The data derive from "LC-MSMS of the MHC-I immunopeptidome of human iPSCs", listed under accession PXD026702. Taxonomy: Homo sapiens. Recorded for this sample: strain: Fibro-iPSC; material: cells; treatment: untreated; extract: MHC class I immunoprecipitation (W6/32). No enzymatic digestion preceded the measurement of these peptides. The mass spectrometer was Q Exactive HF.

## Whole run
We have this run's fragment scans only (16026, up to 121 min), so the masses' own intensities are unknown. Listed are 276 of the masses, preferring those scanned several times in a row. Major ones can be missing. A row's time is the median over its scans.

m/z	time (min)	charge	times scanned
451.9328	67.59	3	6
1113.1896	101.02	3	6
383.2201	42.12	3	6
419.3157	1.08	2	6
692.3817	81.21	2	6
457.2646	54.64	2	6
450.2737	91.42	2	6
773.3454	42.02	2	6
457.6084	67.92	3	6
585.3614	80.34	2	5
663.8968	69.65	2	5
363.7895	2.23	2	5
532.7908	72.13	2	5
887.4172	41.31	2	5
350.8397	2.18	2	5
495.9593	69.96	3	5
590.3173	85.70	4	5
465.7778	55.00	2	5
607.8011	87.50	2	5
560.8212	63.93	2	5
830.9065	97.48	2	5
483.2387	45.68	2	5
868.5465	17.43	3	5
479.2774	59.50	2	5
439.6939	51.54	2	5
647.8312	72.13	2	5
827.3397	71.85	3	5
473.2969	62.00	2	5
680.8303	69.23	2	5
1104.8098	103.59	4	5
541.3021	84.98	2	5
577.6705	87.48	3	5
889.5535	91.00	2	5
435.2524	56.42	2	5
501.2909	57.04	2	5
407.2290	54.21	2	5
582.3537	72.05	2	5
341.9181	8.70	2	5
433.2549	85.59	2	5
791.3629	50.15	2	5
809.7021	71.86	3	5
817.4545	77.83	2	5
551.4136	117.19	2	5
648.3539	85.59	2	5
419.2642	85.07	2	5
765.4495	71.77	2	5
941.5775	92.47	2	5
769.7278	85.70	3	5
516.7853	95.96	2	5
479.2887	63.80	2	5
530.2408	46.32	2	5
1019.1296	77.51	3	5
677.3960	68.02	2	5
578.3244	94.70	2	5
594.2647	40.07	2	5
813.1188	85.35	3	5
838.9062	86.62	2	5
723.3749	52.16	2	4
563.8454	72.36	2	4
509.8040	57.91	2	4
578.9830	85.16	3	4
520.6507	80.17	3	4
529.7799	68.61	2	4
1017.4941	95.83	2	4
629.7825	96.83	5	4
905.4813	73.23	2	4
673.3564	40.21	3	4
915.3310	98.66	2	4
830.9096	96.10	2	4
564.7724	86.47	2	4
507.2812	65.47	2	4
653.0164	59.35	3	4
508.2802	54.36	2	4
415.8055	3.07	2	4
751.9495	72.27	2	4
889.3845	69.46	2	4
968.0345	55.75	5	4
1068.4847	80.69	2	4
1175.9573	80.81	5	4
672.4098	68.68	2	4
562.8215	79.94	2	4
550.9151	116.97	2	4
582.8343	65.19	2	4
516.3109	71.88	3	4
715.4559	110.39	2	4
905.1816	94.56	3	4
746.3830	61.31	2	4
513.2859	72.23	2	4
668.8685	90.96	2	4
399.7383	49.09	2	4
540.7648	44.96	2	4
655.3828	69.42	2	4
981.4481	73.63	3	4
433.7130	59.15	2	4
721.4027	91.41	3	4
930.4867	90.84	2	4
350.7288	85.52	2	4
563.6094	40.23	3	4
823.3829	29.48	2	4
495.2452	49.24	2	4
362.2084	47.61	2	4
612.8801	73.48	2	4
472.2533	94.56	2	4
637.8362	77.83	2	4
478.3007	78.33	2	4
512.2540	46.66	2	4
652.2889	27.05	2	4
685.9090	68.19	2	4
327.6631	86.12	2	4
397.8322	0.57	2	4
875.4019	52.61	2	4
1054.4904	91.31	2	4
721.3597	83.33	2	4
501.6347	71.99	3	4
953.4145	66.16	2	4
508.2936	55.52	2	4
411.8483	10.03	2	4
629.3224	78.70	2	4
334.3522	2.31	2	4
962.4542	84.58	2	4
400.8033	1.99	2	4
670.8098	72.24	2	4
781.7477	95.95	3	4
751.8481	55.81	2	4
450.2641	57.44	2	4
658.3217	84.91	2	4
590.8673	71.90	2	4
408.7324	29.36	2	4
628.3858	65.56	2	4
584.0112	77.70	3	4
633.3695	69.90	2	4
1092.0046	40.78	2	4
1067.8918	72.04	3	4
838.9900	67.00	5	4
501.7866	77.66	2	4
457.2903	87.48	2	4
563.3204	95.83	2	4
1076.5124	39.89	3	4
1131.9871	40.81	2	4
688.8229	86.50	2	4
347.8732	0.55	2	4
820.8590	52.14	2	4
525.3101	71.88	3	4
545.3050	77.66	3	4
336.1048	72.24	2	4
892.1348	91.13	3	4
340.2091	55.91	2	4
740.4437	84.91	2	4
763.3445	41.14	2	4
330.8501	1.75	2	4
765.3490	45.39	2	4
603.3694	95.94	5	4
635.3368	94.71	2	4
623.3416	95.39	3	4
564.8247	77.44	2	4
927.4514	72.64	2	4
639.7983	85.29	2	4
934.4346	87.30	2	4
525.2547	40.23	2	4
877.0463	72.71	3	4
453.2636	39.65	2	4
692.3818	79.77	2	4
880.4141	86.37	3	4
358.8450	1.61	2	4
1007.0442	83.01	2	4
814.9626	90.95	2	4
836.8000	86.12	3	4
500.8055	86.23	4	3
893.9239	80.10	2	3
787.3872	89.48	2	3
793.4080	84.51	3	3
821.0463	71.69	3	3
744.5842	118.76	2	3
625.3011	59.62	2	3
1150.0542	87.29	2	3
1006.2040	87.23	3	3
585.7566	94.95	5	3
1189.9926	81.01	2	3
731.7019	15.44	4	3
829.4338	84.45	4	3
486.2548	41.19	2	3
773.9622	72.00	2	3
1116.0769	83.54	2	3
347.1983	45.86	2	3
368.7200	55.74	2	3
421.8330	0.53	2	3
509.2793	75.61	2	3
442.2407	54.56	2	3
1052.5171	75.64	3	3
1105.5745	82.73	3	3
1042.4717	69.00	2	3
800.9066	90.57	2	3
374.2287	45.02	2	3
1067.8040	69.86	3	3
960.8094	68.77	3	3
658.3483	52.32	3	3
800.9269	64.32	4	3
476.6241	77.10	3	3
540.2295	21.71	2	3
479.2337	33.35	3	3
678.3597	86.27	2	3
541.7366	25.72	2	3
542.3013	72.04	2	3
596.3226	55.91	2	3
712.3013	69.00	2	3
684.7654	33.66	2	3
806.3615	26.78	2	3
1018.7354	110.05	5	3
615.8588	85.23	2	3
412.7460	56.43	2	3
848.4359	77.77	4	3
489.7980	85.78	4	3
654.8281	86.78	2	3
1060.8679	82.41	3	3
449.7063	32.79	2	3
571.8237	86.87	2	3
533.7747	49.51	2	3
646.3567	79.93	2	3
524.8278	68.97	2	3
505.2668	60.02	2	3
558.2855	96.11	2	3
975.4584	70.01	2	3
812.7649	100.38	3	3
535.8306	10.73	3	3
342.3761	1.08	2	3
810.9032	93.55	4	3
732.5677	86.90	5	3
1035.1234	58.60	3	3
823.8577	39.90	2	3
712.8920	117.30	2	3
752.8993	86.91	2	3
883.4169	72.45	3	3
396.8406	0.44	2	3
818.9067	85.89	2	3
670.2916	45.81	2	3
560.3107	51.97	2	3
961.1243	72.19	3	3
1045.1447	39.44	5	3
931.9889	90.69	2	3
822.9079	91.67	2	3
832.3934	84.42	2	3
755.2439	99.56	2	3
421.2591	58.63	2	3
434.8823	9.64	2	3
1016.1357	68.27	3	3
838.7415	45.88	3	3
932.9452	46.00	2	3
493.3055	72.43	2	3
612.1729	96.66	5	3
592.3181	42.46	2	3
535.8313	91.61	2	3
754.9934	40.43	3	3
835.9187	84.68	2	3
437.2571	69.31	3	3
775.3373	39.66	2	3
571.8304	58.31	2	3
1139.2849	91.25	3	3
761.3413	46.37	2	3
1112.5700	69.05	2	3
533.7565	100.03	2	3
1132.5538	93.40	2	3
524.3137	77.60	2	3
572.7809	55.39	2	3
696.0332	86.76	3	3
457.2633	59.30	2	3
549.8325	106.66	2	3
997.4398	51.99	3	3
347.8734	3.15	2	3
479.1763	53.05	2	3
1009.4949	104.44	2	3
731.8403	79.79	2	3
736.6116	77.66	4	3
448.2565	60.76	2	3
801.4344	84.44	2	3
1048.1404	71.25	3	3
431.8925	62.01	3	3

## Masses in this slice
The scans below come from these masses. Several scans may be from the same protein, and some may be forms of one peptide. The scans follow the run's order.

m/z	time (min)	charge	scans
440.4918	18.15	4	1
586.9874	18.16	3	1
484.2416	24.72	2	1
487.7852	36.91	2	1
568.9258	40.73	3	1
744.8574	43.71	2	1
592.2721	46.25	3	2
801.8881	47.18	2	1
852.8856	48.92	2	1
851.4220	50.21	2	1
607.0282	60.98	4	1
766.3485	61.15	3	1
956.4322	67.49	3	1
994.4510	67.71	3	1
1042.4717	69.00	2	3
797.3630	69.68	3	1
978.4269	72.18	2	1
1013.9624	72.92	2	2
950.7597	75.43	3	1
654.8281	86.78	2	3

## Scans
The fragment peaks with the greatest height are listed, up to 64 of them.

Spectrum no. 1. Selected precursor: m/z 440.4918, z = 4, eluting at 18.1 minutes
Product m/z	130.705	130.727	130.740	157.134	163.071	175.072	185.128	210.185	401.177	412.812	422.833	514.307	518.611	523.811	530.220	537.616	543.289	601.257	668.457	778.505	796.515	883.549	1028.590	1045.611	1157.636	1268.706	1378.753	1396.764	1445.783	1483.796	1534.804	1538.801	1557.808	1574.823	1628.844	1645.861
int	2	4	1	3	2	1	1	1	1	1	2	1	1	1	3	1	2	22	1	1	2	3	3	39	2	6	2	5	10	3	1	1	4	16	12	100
Interpreted peaks:
- y2, 163.071
- y10, 1045.611
- y13, 1445.783
- y14, 1574.823
- y15, 1645.861
- b2, 185.128
- y10-NH3, 1028.590
- y10-H2O++, 514.307
- y14-NH3, 1557.808
- y15-NH3, 1628.844
- a2, 157.134
- int(SS), 175.072
- int(ERD), 401.177
- int(EERD), 530.220
Top candidate: IAEERDKRLAAKQSSG
Est. probability: 90%

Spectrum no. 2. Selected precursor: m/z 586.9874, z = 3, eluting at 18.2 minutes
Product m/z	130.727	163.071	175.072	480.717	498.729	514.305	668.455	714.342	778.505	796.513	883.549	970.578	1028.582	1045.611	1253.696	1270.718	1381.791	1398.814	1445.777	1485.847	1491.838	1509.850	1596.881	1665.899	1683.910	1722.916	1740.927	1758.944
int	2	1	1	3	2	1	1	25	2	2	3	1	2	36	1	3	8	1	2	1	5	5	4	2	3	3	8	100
Same neutral mass as scan 1, at another charge and at about the same time. Recurring here: scan 1's y2, y10 and y13.
Interpreted peaks:
- y2, 163.071
- y10, 1045.611
- y13, 1445.777
- b6, 714.342
- b11, 1253.696
- b12, 1381.791
- b13, 1509.850
- b14, 1596.881
- b15, 1683.910
- y10-NH3, 1028.582
- y10-H2O++, 514.305
- b13-H2O, 1491.838
- b15-H2O, 1665.899
- precursor, 1758.944
- int(SS), 175.072
Top candidate: IAEERDKRLAAKQSSG
Est. probability: 90%

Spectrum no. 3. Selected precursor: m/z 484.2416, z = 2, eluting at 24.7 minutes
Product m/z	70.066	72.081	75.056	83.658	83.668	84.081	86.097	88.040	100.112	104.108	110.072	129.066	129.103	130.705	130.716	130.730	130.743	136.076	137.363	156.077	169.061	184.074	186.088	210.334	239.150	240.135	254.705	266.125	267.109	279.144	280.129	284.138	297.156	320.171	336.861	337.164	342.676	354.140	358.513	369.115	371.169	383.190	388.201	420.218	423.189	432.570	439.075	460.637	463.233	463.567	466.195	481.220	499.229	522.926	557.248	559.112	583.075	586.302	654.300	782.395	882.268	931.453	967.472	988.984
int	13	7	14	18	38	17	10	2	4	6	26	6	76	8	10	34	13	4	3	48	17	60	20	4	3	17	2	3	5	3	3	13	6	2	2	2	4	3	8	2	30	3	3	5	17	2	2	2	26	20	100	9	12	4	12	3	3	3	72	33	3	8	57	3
Interpreted peaks:
- y1, 156.077
- y2, 284.138
- y3, 371.169
- y4, 557.248
- y5, 654.300
- y6, 782.395
- b2, 186.088
- b6++, 342.676
- y2-H2O, 266.125
- y2-NH3, 267.109
- y3-NH3, 354.140
- y6-NH3++, 383.190
- b2-NH3, 169.061
- b3-NH3, 297.156
- precursor, 967.472
- int(PWSQ), 499.229
- imm. P, 70.066
- imm. K-NH3, 84.081
- imm. H, 110.072
Top candidate: GQKPWSQH
Est. probability: 99%

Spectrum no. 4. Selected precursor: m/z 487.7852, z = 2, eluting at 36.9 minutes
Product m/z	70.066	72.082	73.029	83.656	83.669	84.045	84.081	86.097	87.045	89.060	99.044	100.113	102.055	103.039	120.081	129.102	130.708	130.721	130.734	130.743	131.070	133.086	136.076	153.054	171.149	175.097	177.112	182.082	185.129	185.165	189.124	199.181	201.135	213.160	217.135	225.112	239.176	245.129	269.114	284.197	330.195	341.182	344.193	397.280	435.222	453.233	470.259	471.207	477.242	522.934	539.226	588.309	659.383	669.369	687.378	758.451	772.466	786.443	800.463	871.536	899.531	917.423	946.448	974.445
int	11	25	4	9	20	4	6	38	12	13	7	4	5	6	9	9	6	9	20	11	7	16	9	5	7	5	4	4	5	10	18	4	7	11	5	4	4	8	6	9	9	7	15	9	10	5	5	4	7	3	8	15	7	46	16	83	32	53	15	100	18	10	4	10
Interpreted peaks:
- y2, 189.124
- b5, 588.309
- b6, 687.378
- b6++, 344.193
- b7, 786.443
- b8, 899.531
- b6-H2O, 669.369
- a1, 102.055
- a6, 659.383
- a7, 758.451
- a8, 871.536
- imm. V, 72.082
- imm. K-NH3, 84.081
- imm. L/I, 86.097
Top candidate: [+42.0106]-SRSSKVVLG
Est. probability: 65%
Other possibilities: another sequence or form 35%

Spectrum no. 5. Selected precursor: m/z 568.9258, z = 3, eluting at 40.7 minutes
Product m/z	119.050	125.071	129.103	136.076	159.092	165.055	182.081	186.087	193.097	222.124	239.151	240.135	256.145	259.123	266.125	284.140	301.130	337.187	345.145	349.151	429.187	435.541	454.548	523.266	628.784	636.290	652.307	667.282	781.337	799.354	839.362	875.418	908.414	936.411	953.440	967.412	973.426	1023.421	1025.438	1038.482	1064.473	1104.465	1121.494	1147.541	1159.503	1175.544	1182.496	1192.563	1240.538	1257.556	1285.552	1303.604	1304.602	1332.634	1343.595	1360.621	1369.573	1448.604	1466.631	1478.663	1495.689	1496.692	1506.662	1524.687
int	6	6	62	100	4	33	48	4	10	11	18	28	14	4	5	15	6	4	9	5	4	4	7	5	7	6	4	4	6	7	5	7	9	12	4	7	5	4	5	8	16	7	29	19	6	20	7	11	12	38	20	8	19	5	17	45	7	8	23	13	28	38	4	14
Interpreted peaks:
- y1, 182.081
- y2, 345.145
- y5, 667.282
- y7, 967.412
- y9, 1182.496
- b2, 240.135
- b3, 337.187
- b4, 523.266
- b7, 875.418
- b8, 1038.482
- b9, 1175.544
- b10, 1303.604
- b10++, 652.307
- b11, 1360.621
- y11-NH3, 1448.604
- b2-H2O, 222.124
- b11-NH3, 1343.595
- b12-NH3, 1506.662
- a9, 1147.541
- a11, 1332.634
- int(QGY), 349.151
- int(QHY), 429.187
- int(PWSQH), 636.290
- int(PWSQHY), 799.354
- imm. Y, 136.076
- imm. W, 159.092
Top candidate: [-17.0265]-QKPWSQHYHQGYY
Est. probability: 99%

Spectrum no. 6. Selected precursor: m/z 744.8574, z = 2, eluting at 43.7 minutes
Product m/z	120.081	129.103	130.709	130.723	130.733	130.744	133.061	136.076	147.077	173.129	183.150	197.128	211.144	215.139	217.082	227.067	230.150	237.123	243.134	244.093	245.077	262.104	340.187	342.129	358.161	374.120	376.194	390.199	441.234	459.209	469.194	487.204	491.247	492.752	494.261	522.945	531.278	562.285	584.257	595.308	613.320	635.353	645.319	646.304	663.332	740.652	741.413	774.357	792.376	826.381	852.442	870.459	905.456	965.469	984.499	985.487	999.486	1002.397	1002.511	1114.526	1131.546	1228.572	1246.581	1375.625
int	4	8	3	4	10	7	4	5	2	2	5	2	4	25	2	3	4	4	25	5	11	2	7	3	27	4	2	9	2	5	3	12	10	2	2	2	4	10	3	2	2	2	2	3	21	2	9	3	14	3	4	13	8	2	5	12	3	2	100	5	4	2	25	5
Interpreted peaks:
- y1, 133.061
- y2, 262.104
- y3, 390.199
- y4, 491.247
- y5, 562.285
- y6, 663.332
- y7, 792.376
- y8, 905.456
- y9, 1002.511
- y10, 1131.546
- y11, 1246.581
- y12, 1375.625
- b2, 243.134
- b3, 358.161
- b4, 487.204
- b5, 584.257
- b7, 826.381
- y2-H2O, 244.093
- y2-NH3, 245.077
- y6-H2O, 645.319
- y6-NH3, 646.304
- y7-H2O, 774.357
- y9-H2O, 984.499
- y9-NH3, 985.487
- y9-H2O++, 492.752
- y10-NH3, 1114.526
- y11-H2O, 1228.572
- b4-H2O, 469.194
- a2, 215.139
- a4, 459.209
- int(PL-CO), 183.150
- int(PL), 211.144
- int(TK), 230.150
- int(EPL), 340.187
- int(DEP), 342.129
- int(EDE), 374.120
- int(PLET), 441.234
- int(PLETAT), 613.320
Top candidate: LEDEPLETATKEN
Est. probability: 99%

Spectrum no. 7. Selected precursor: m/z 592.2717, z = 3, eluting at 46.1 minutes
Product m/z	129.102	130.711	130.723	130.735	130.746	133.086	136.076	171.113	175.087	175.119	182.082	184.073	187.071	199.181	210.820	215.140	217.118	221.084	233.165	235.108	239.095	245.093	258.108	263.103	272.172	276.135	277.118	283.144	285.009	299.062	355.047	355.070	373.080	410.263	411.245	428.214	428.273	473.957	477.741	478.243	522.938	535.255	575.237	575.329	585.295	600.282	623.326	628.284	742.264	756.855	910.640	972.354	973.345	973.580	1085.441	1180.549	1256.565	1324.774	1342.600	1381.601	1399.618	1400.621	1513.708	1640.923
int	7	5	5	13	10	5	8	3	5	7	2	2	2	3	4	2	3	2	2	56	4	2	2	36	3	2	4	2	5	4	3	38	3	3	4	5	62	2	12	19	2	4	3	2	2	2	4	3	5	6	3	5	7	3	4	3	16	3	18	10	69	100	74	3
Interpreted peaks:
- y1, 175.119
- y3, 428.273
- y9++, 477.741
- y10++, 535.255
- y12++, 628.284
- y13, 1342.600
- y14, 1399.618
- y15++, 756.855
- b2, 263.103
- y3-H2O, 410.263
- y3-NH3, 411.245
- y5-NH3, 623.326
- y14-H2O, 1381.601
- b2-H2O, 245.093
- a2, 235.108
- int(LG), 171.113
- int(GE), 187.071
- int(EGA), 258.108
- y14 isotope, 1400.621
Top candidate: DFLGSGEDGEGAPDPRR
Est. probability: 99%

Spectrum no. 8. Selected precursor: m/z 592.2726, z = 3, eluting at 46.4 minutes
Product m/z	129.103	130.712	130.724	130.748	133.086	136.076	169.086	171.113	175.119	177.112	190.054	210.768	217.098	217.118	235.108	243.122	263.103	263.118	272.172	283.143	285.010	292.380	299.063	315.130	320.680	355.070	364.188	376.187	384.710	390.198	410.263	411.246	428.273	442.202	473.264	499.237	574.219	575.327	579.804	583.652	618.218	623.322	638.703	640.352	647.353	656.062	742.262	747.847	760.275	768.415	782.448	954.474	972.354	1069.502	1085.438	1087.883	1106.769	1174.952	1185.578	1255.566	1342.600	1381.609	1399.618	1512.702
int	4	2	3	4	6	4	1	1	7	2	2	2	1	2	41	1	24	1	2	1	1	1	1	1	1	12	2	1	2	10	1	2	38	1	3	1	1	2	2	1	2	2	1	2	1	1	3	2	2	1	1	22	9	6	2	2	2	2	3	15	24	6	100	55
Same precursor as scan 7 and at about the same time. The peaks in common include scan 7's b2, y1, y3, y13 and y14.
Interpreted peaks:
- y1, 175.119
- y3, 428.273
- y5, 640.352
- y5++, 320.680
- y7, 768.415
- y7++, 384.710
- y9, 954.474
- y10, 1069.502
- y12, 1255.566
- y13, 1342.600
- y14, 1399.618
- y15, 1512.702
- b2, 263.103
- b3, 376.187
- y3-H2O, 410.263
- y3-NH3, 411.246
- y5-NH3, 623.322
- y14-H2O, 1381.609
- y15-H2O++, 747.847
- a2, 235.108
- int(LG), 171.113
- int(GEGA), 315.130
Top candidate: DFLGSGEDGEGAPDPRR
Est. probability: 99%

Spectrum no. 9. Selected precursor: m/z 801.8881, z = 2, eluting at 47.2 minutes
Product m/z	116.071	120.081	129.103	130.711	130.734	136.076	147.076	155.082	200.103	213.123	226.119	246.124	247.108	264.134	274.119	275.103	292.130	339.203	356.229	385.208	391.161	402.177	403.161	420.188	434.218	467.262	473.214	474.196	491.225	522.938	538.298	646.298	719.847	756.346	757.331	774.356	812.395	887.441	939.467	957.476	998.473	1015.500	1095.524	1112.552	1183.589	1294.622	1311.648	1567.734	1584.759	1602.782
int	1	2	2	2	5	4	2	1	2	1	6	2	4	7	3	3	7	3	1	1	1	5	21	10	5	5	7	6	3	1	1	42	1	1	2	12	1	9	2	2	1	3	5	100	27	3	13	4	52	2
Interpreted peaks:
- y1, 147.076
- y3, 434.218
- y5, 646.298
- y6, 774.356
- y7, 887.441
- y8, 1015.500
- y9, 1112.552
- y10, 1183.589
- y11, 1311.648
- b2, 292.130
- b3, 420.188
- b4, 491.225
- b8, 957.476
- y6-H2O, 756.346
- y6-NH3, 757.331
- y8-NH3, 998.473
- y9-NH3, 1095.524
- y11-NH3, 1294.622
- b2-H2O, 274.119
- b2-NH3, 275.103
- b3-H2O, 402.177
- b3-NH3, 403.161
- b4-H2O, 473.214
- b4-NH3, 474.196
- b7-NH3, 812.395
- b8-H2O, 939.467
- b12-H2O++, 719.847
- a2, 264.134
- int(QA), 200.103
- int(PQ), 226.119
- int(PQL), 339.203
- int(PQLQ), 467.262
- imm. Y, 136.076
Top candidate: QYQAPQLQPDRMQ
Est. probability: 99%

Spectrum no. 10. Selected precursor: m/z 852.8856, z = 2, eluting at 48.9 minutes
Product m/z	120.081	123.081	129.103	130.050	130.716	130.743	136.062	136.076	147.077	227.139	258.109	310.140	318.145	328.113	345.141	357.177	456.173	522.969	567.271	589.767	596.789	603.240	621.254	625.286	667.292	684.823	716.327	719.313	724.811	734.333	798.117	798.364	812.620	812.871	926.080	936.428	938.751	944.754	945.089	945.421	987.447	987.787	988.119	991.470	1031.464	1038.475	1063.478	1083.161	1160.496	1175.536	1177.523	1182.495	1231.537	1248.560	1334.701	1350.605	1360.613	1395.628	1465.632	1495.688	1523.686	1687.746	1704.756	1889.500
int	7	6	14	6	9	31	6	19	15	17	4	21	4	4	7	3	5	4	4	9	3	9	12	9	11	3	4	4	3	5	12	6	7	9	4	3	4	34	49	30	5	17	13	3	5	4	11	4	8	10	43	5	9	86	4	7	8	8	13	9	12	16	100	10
Same neutral mass as scan 5, in a different charge state, but 8 min later. The peaks in common include that scan's b8, b9, b11, y2, y5 and y9.
Interpreted peaks:
- y2, 345.141
- y5, 667.292
- y9, 1182.495
- y11, 1465.632
- b8, 1038.475
- b9, 1175.536
- b11, 1360.613
- b12, 1523.686
- y11-NH3++, 724.811
- a12, 1495.688
- precursor, 1704.756
- imm. Y, 136.076
Top candidate: [-17.0265]-QKPWSQHYHQGYY
Est. probability: 90%

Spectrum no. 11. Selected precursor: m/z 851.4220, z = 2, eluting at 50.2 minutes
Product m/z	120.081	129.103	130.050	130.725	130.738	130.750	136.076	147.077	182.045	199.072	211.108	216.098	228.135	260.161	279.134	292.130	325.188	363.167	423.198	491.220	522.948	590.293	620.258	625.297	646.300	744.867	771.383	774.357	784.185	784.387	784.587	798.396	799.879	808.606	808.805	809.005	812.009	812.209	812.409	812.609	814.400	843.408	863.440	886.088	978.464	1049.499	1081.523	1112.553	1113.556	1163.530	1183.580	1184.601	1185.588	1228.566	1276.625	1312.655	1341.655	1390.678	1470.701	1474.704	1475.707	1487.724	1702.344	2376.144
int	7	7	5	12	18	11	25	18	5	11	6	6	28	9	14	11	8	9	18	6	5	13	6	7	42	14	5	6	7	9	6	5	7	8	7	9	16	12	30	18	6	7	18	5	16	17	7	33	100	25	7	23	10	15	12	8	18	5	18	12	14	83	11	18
Relative to scan 9, this peptide measures about 99.07 Da heavier. Recurring here: scan 9's y1, y5, y6, y9 and y10. Shifted by that mass: that scan's b4 to 590.293 (b5 here).
Interpreted peaks:
- y1, 147.077
- y5, 646.300
- y6, 774.357
- y9, 1112.553
- y10, 1183.580
- y12, 1474.704
- b2, 228.135
- b5, 590.293
- y1-NH3, 130.050
- b2-NH3, 211.108
- int(YQA), 363.167
- imm. Y, 136.076
- y12 isotope, 1475.707
Top candidate: VQYQAPQLQPDRMQ
Est. probability: 90%

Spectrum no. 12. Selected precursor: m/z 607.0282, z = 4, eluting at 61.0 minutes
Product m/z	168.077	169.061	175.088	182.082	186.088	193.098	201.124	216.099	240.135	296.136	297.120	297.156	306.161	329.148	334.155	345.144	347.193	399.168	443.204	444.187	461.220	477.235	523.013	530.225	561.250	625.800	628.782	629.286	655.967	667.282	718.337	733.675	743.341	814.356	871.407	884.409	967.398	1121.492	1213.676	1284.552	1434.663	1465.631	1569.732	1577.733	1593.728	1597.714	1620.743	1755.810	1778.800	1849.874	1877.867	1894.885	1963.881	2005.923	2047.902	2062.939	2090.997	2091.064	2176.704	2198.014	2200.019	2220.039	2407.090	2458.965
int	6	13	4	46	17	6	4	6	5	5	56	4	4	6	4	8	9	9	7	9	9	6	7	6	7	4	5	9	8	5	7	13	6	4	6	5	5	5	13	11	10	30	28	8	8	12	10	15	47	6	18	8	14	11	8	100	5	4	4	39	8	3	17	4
Relative to scan 10, the neutral mass is about 720.33 Da heavier. Shared peaks include scan 10's y2, y5 and y11.
Interpreted peaks:
- y1, 182.082
- y2, 345.144
- y4, 530.225
- y5, 667.282
- y7, 967.398
- y11, 1465.631
- y12, 1593.728
- y14, 1778.800
- b2, 186.088
- b4, 461.220
- b2-H2O, 168.077
- b2-NH3, 169.061
- b3-H2O, 296.136
- b3-NH3, 297.120
- b4-H2O, 443.204
- b4-NH3, 444.187
- b5-H2O, 629.286
- b7-H2O, 814.356
- b13-H2O, 1577.733
- b14-NH3++, 871.407
- b15-H2O, 1877.867
- b16-H2O, 2005.923
- b17-H2O, 2062.939
- int(SQ), 216.099
- int(FW-CO), 306.161
- int(FW), 334.155
Top candidate: QGQFWGQKPWSQHYHQGYY
Est. probability: 99%

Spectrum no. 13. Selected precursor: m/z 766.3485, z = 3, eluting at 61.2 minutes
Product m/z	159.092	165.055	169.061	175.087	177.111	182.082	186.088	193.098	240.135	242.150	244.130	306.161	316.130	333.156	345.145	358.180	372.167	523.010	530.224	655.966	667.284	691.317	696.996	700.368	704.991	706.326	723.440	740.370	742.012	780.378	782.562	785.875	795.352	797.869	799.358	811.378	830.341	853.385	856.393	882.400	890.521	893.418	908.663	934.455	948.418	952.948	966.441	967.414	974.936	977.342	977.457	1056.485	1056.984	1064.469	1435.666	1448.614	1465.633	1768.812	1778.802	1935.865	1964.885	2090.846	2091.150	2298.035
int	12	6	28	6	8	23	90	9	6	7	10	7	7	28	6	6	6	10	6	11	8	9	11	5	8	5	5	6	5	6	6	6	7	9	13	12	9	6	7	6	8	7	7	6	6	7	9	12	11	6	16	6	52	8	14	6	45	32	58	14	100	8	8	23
Compared with scan 12, the neutral mass is about 128.06 Da lighter. Recurring here: scan 12's y1, y2, y4, y5, y7, y11 and y14. Shifted by that mass: that scan's b4 to 333.156 (b3 here).
Interpreted peaks:
- y1, 182.082
- y2, 345.145
- y4, 530.224
- y5, 667.284
- y6, 830.341
- y7, 967.414
- y11, 1465.633
- y14, 1778.802
- y15, 1964.885
- y16++, 1056.485
- b2, 186.088
- b3, 333.156
- y11-NH3, 1448.614
- b2-NH3, 169.061
- b3-NH3, 316.130
- b16-NH3, 1935.865
- int(WGQ), 372.167
- int(PWSQHY), 799.358
- imm. W, 159.092
Top candidate: GQFWGQKPWSQHYHQGYY
Est. probability: 99%

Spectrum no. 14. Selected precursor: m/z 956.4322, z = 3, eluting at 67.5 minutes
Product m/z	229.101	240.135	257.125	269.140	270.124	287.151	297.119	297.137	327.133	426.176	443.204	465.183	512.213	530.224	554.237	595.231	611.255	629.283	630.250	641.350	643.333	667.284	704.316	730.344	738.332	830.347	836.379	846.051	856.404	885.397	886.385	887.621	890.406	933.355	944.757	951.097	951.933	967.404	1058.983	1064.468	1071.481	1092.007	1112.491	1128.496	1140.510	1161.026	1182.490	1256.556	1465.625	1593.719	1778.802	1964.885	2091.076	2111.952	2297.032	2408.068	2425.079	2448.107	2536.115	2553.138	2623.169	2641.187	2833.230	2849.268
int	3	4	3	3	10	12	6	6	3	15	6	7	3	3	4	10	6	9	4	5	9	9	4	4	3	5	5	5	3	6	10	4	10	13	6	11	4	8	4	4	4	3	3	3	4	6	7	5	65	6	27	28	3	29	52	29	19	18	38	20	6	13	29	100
Compared with scan 12, this peptide measures about 442.19 Da heavier. The peaks in common include scan 12's y4, y5, y7, y11, y12 and y14.
Interpreted peaks:
- y4, 530.224
- y5, 667.284
- y6, 830.347
- y7, 967.404
- y9, 1182.490
- y11, 1465.625
- y12, 1593.719
- y14, 1778.802
- y15, 1964.885
- y16, 2111.952
- y18, 2297.032
- y19, 2425.079
- y20, 2553.138
- b3, 443.204
- y2-H2O, 327.133
- y4-H2O, 512.213
- y18-NH3++, 1140.510
- y19-NH3, 2408.068
- y20-NH3, 2536.115
- b2-H2O, 297.137
- b3-NH3, 426.176
- b4-NH3, 554.237
- b5-NH3, 611.255
- b6-H2O, 738.332
- b7-H2O, 885.397
- b7-NH3, 886.385
- b8-H2O, 1071.481
- b9-H2O, 1128.496
- b10-H2O, 1256.556
- b17-H2O++, 1092.007
- b18-NH3++, 1161.026
- b19-H2O, 2448.107
- a2, 287.151
- int(QQ), 257.125
Top candidate: QWQQGQFWGQKPWSQHYHQGYY
Est. probability: 99%

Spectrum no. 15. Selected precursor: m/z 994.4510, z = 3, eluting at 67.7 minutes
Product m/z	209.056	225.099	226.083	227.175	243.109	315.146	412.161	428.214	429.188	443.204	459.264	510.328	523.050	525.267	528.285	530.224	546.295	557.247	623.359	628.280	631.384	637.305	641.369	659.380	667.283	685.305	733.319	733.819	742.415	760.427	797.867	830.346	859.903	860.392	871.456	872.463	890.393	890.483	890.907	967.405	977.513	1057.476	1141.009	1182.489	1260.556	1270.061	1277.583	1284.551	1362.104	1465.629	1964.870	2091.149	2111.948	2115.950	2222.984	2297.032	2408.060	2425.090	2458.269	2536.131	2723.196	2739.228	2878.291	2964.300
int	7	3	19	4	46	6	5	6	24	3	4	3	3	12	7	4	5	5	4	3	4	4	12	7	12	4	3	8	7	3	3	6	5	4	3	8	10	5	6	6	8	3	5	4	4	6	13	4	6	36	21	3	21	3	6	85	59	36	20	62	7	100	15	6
Relative to scan 14, this peptide measures about 114.06 Da heavier. The peaks in common include scan 14's y6, y7, y9, y11, y15, y16, y18 and y19. Shifted by that mass: that scan's b3 to 557.247 (b4 here).
Interpreted peaks:
- y4, 530.224
- y5, 667.283
- y6, 830.346
- y7, 967.405
- y9, 1182.489
- y11, 1465.629
- y11++, 733.319
- y15, 1964.870
- y16, 2111.948
- y18, 2297.032
- y19, 2425.090
- y21, 2739.228
- b2, 243.109
- b3, 429.188
- b4, 557.247
- b5, 685.305
- b10, 1260.556
- y17-NH3, 2222.984
- y19-NH3, 2408.060
- y20-NH3, 2536.131
- b2-H2O, 225.099
- b2-NH3, 226.083
- b3-NH3, 412.161
- int(QW), 315.146
- int(QWQ), 443.204
Top candidate: NQWQQGQFWGQKPWSQHYHQGYY
Est. probability: 99%

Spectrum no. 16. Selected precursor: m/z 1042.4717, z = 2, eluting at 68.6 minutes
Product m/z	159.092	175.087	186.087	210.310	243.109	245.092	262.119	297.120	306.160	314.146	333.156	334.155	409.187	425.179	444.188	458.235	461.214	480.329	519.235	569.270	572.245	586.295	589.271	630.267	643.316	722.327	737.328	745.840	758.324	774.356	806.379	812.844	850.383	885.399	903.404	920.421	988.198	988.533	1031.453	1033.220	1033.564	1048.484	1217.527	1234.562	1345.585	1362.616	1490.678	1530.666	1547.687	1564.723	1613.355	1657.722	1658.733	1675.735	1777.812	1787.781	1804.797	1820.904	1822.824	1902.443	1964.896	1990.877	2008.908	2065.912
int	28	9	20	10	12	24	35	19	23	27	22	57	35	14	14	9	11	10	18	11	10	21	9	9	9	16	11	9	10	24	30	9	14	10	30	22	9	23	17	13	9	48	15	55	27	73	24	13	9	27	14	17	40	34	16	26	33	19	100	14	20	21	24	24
Interpreted peaks:
- y2, 262.119
- y3, 409.187
- y6, 722.327
- y7, 850.383
- b4, 458.235
- b5, 586.295
- b6, 643.316
- b7, 806.379
- b8, 920.421
- b9, 1048.484
- b10, 1234.562
- b11, 1362.616
- b12, 1490.678
- b12++, 745.840
- b13, 1547.687
- b13++, 774.356
- b15, 1822.824
- b16, 2008.908
- y4-H2O, 519.235
- b5-NH3, 569.270
- b8-NH3, 903.404
- b9-NH3, 1031.453
- b10-NH3, 1217.527
- b11-NH3, 1345.585
- b12-NH3++, 737.328
- b13-NH3, 1530.666
- b14-NH3, 1658.733
- b15-H2O, 1804.797
- b16-H2O, 1990.877
- int(QG), 186.087
- int(NQ), 243.109
- int(FW-CO), 306.160
- int(QQG), 314.146
- int(GQF), 333.156
- int(FW), 334.155
- int(QGQF), 461.214
- imm. W, 159.092
Top candidate: KNQSQGYNQWQQGQFWG
Est. probability: 99%

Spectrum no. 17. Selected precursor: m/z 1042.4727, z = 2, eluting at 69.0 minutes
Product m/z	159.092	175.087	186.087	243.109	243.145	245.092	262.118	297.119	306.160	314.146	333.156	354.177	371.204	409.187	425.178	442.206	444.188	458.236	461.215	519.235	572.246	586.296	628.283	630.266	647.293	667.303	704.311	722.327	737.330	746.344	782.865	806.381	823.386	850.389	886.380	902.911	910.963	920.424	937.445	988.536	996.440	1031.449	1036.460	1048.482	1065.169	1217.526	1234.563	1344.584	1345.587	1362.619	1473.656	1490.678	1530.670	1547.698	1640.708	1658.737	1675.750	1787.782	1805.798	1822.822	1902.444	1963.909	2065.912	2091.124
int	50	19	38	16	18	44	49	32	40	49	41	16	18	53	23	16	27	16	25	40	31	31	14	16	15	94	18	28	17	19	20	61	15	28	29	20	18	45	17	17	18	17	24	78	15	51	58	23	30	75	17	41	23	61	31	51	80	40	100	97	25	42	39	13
The same precursor as scan 16 and at about the same time. The peaks in common include that scan's b11, b12, b13, b15, y2, y3, y6 and y7.
Interpreted peaks:
- y2, 262.118
- y3, 409.187
- y6, 722.327
- y7, 850.389
- y8, 1036.460
- b2, 243.145
- b3, 371.204
- b4, 458.236
- b5, 586.296
- b7, 806.381
- b8, 920.424
- b9, 1048.482
- b10, 1234.563
- b11, 1362.619
- b12, 1490.678
- b13, 1547.698
- b14, 1675.750
- b15, 1822.822
- y4-H2O, 519.235
- b3-NH3, 354.177
- b9-NH3, 1031.449
- b10-NH3, 1217.526
- b11-NH3, 1345.587
- b12-NH3, 1473.656
- b12-NH3++, 737.330
- b13-NH3, 1530.670
- b14-NH3, 1658.737
- b15-NH3, 1805.798
- b15-H2O++, 902.911
- b16-NH3++, 996.440
- int(QG), 186.087
- int(NQ), 243.109
- int(QQG), 314.146
- int(GQF), 333.156
- int(QQGQ), 442.206
- int(QGQF), 461.215
- imm. W, 159.092
Top candidate: KNQSQGYNQWQQGQFWG
Est. probability: 99%

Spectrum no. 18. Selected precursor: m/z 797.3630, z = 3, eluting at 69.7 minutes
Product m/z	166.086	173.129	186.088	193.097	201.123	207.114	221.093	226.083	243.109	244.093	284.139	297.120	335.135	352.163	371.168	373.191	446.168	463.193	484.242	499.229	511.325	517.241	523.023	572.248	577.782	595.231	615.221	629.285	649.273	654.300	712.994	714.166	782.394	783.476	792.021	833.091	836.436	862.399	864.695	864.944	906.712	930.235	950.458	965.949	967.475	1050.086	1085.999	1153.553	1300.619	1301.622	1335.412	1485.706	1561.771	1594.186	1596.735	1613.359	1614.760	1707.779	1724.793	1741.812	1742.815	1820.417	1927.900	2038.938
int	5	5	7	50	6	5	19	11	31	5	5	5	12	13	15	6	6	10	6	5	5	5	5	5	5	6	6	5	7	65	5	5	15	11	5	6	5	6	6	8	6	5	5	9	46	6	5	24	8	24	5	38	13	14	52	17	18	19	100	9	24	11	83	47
Against scan 3, the neutral mass is about 1422.60 Da heavier. The peaks in common include scan 3's y2, y3, y5 and y6.
Interpreted peaks:
- y2, 284.139
- y3, 371.168
- y3++, 186.088
- y5, 654.300
- y6, 782.394
- y8, 967.475
- y8++, 484.242
- y9, 1153.553
- y10, 1300.619
- y12, 1485.706
- y14, 1741.812
- y15, 1927.900
- b2, 221.093
- b3, 335.135
- b4, 463.193
- b5, 649.273
- y13-NH3, 1596.735
- y14-NH3, 1724.793
- y16-NH3, 2038.938
- b4-NH3, 446.168
- a2, 193.097
- int(NQ), 243.109
- int(PWSQ), 499.229
Top candidate: GYNQWQQGQFWGQKPWSQH
Est. probability: 90%

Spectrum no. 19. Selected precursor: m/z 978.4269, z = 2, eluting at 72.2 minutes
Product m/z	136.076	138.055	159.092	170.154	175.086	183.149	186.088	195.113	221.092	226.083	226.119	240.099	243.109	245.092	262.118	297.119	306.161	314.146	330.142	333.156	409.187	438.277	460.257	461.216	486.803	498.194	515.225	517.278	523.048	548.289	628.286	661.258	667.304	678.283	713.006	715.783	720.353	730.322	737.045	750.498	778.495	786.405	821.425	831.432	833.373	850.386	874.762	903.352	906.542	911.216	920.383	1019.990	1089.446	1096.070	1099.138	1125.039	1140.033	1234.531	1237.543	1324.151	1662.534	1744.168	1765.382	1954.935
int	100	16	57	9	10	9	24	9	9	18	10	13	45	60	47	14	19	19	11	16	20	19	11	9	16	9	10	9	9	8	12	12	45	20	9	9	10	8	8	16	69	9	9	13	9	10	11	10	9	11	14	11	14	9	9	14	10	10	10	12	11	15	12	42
Against scan 16, the neutral mass is about 128.09 Da lighter. Shared peaks include that scan's y2, y3 and y7. Shifted by that mass: that scan's b4 to 330.142 (b3 here), b6 to 515.225 (b5 here), b7 to 678.283 (b6 here), b9 to 920.383 (b8 here), b11 to 1234.531 (b10 here).
Interpreted peaks:
- y2, 262.118
- y3, 409.187
- y7, 850.386
- b2, 243.109
- b3, 330.142
- b5, 515.225
- b6, 678.283
- b8, 920.383
- b10, 1234.531
- y7-NH3, 833.373
- b2-NH3, 226.083
- b5-NH3, 498.194
- b6-NH3, 661.258
- b8-NH3, 903.352
- b9-NH3, 1089.446
- int(QQG), 314.146
- int(GQF), 333.156
- int(QGQF), 461.216
- imm. Y, 136.076
- imm. W, 159.092
Top candidate: NQSQGYNQWQQGQFWG
Est. probability: 99%

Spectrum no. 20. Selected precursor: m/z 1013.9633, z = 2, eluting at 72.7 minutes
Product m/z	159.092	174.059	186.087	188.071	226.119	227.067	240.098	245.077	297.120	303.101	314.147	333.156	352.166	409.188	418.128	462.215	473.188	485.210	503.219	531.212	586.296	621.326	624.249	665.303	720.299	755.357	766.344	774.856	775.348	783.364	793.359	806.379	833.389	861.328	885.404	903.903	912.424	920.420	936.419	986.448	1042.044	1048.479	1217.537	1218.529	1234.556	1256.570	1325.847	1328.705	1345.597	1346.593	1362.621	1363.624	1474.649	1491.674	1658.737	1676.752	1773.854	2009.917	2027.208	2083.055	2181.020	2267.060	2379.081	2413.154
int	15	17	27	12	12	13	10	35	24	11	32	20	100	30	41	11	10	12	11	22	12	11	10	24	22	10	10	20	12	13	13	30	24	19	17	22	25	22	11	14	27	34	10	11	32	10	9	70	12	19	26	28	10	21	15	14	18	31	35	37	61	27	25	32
Relative to scan 16, this peptide measures about 57.02 Da lighter. Shared peaks include that scan's b5, b7, b8, b9, b10 and b11. Moved by the same mass: that scan's y3 to 352.166 (y2 here), y6 to 665.303 (y5 here), y7 to 793.359 (y6 here).
Interpreted peaks:
- y2, 352.166
- y5, 665.303
- y6, 793.359
- b5, 586.296
- b7, 806.379
- b8, 920.420
- b9, 1048.479
- b10, 1234.556
- b11, 1362.621
- y3-H2O, 462.215
- b2-NH3, 226.119
- b10-NH3, 1217.537
- b11-NH3, 1345.597
- b14-NH3, 1658.737
- int(QQG), 314.147
- int(GQF), 333.156
- imm. W, 159.092
- b11-NH3 isotope, 1346.593
- b11 isotope, 1363.624
Top candidate: KNQSQGYNQWQQGQFW
Est. probability: 90%

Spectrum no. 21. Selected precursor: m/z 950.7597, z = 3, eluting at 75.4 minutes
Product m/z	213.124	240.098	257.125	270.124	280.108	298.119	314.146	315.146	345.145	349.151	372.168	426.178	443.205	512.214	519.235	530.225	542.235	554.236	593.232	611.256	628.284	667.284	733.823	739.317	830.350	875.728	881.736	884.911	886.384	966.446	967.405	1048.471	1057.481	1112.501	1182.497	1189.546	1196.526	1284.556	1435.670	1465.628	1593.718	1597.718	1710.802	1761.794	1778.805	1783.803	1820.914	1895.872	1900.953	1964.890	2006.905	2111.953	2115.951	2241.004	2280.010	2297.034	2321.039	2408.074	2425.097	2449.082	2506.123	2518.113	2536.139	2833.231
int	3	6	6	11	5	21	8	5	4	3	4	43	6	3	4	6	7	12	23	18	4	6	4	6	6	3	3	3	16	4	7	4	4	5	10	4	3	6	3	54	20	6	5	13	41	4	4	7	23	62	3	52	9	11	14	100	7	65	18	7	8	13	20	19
Compared with scan 14, this peptide measures about 17.02 Da lighter. Recurring here: scan 14's y9, y11, y12, y14, y15, y16, y18 and y19. Moved by the same mass: that scan's b3 to 426.178.
Interpreted peaks:
- y2, 345.145
- y4, 530.225
- y5, 667.284
- y6, 830.350
- y7, 967.405
- y9, 1182.497
- y11, 1465.628
- y12, 1593.718
- y14, 1778.805
- y15, 1964.890
- y16, 2111.953
- y18, 2297.034
- y19, 2425.097
- b2, 298.119
- b3, 426.178
- b4, 554.236
- b5, 611.256
- b6, 739.317
- b7, 886.384
- b18, 2321.039
- b19, 2449.082
- b20, 2506.123
- y4-H2O, 512.214
- y18-NH3, 2280.010
- y19-NH3, 2408.074
- y20-NH3, 2536.139
- b2-H2O, 280.108
- a2, 270.124
- int(QQ), 257.125
- int(QQG), 314.146
- int(WQ), 315.146
- int(QGY), 349.151
- int(WGQ), 372.168
- int(WQQ), 443.205
- int(GQFW), 519.235
Top candidate: [-17.0265]-QWQQGQFWGQKPWSQHYHQGYY
Est. probability: 99%

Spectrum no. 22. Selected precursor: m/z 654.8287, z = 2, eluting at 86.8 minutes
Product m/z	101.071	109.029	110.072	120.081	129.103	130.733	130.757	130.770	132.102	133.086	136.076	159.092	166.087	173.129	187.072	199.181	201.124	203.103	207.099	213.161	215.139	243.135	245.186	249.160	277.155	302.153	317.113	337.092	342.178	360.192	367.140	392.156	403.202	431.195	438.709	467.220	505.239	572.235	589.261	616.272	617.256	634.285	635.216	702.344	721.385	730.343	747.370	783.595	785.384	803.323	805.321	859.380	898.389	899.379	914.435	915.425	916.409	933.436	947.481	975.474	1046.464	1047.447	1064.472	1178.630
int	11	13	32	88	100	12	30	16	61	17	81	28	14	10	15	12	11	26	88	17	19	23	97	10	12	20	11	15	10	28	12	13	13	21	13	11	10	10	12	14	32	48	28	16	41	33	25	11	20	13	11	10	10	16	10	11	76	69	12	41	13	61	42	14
Interpreted peaks:
- y1, 132.102
- y2, 245.186
- b2, 243.135
- b5, 634.285
- b6, 747.370
- b8, 933.436
- b9, 1064.472
- b5-H2O, 616.272
- b5-NH3, 617.256
- b6-NH3, 730.343
- b7-NH3, 859.380
- b8-H2O, 915.425
- b8-NH3, 916.409
- b9-H2O, 1046.464
- b9-NH3, 1047.447
- a2, 215.139
- int(EG), 187.072
- int(GMI), 302.153
- int(NNI), 342.178
- int(YNN), 392.156
- int(IEGM), 431.195
- int(YNNI), 505.239
- imm. Y, 136.076
Top candidate: LEYNNIEGMIL
Est. probability: 99%

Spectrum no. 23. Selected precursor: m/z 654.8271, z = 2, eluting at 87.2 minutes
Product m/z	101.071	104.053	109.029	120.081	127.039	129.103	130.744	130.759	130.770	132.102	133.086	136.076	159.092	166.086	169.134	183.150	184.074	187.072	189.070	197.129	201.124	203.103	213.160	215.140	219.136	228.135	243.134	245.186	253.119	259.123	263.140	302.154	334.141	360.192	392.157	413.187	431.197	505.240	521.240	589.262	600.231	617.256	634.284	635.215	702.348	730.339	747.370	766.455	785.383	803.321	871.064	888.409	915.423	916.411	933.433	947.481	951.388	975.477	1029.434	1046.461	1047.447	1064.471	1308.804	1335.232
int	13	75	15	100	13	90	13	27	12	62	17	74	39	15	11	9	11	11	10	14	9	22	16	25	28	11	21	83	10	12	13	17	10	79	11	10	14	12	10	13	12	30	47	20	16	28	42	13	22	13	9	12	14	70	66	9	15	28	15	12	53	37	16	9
The same precursor as scan 22 and at about the same time. Shared peaks include scan 22's b2, b5, b6, b8, b9, y1 and y2.
Interpreted peaks:
- y1, 132.102
- y2, 245.186
- b2, 243.134
- b5, 634.284
- b6, 747.370
- b8, 933.433
- b9, 1064.471
- b5-NH3, 617.256
- b6-NH3, 730.339
- b8-H2O, 915.423
- b8-NH3, 916.411
- b9-H2O, 1046.461
- b9-NH3, 1047.447
- a2, 215.140
- int(EG), 187.072
- int(GM), 189.070
- int(NI), 228.135
- int(GMI), 302.154
- int(YNN), 392.157
- int(IEGM), 431.197
- int(YNNI), 505.240
- imm. M, 104.053
- imm. Y, 136.076
Top candidate: LEYNNIEGMIL
Est. probability: 99%

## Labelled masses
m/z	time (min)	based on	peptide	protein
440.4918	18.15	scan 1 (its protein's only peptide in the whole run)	IAEERDKRLAAKQSSG	RPS4X (or a close relative) (rests on one peptide)
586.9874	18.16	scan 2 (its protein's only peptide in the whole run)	IAEERDKRLAAKQSSG	RPS4X (or a close relative) (rests on one peptide)
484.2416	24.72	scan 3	GQKPWSQH	HNRNPU
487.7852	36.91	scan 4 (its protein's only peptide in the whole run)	[+42.0106]-SRSSKVVLG (uncertain)	PET117, if the peptide is right (rests on one peptide)
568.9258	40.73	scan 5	[-17.0265]-QKPWSQHYHQGYY	HNRNPU
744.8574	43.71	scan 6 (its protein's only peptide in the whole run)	LEDEPLETATKEN	ERLIN2 (rests on one peptide)
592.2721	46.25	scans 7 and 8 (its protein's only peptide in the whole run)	DFLGSGEDGEGAPDPRR	STRN4 (rests on one peptide)
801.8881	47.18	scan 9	QYQAPQLQPDRMQ	RBM38
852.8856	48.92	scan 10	[-17.0265]-QKPWSQHYHQGYY	HNRNPU
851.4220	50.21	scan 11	VQYQAPQLQPDRMQ	RBM38
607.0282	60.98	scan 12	QGQFWGQKPWSQHYHQGYY	HNRNPU
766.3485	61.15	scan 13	GQFWGQKPWSQHYHQGYY	HNRNPU
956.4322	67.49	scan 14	QWQQGQFWGQKPWSQHYHQGYY	HNRNPU
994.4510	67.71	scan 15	NQWQQGQFWGQKPWSQHYHQGYY	HNRNPU
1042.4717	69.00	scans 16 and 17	KNQSQGYNQWQQGQFWG	HNRNPU
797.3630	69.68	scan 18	GYNQWQQGQFWGQKPWSQH	HNRNPU
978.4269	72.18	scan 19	NQSQGYNQWQQGQFWG	HNRNPU
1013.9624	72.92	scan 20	KNQSQGYNQWQQGQFW	HNRNPU
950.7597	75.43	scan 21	[-17.0265]-QWQQGQFWGQKPWSQHYHQGYY	HNRNPU
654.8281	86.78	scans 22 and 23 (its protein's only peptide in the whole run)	LEYNNIEGMIL	EIF2S1 (rests on one peptide)

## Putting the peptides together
- Scans 3, 5, 10, 12, 13, 14, 15, 16, 17, 18, 19, 20 and 21: 10 peptides of Heterogeneous nuclear ribonucleoprotein U (HNRNPU, Q00839). These scans cover residues 796-825 of its 825 residues.
- Scans 9 and 11: 2 peptides of RNA-binding protein 38 (RBM38, Q9H0Z9). These scans cover residues 226-239 of its 239 residues.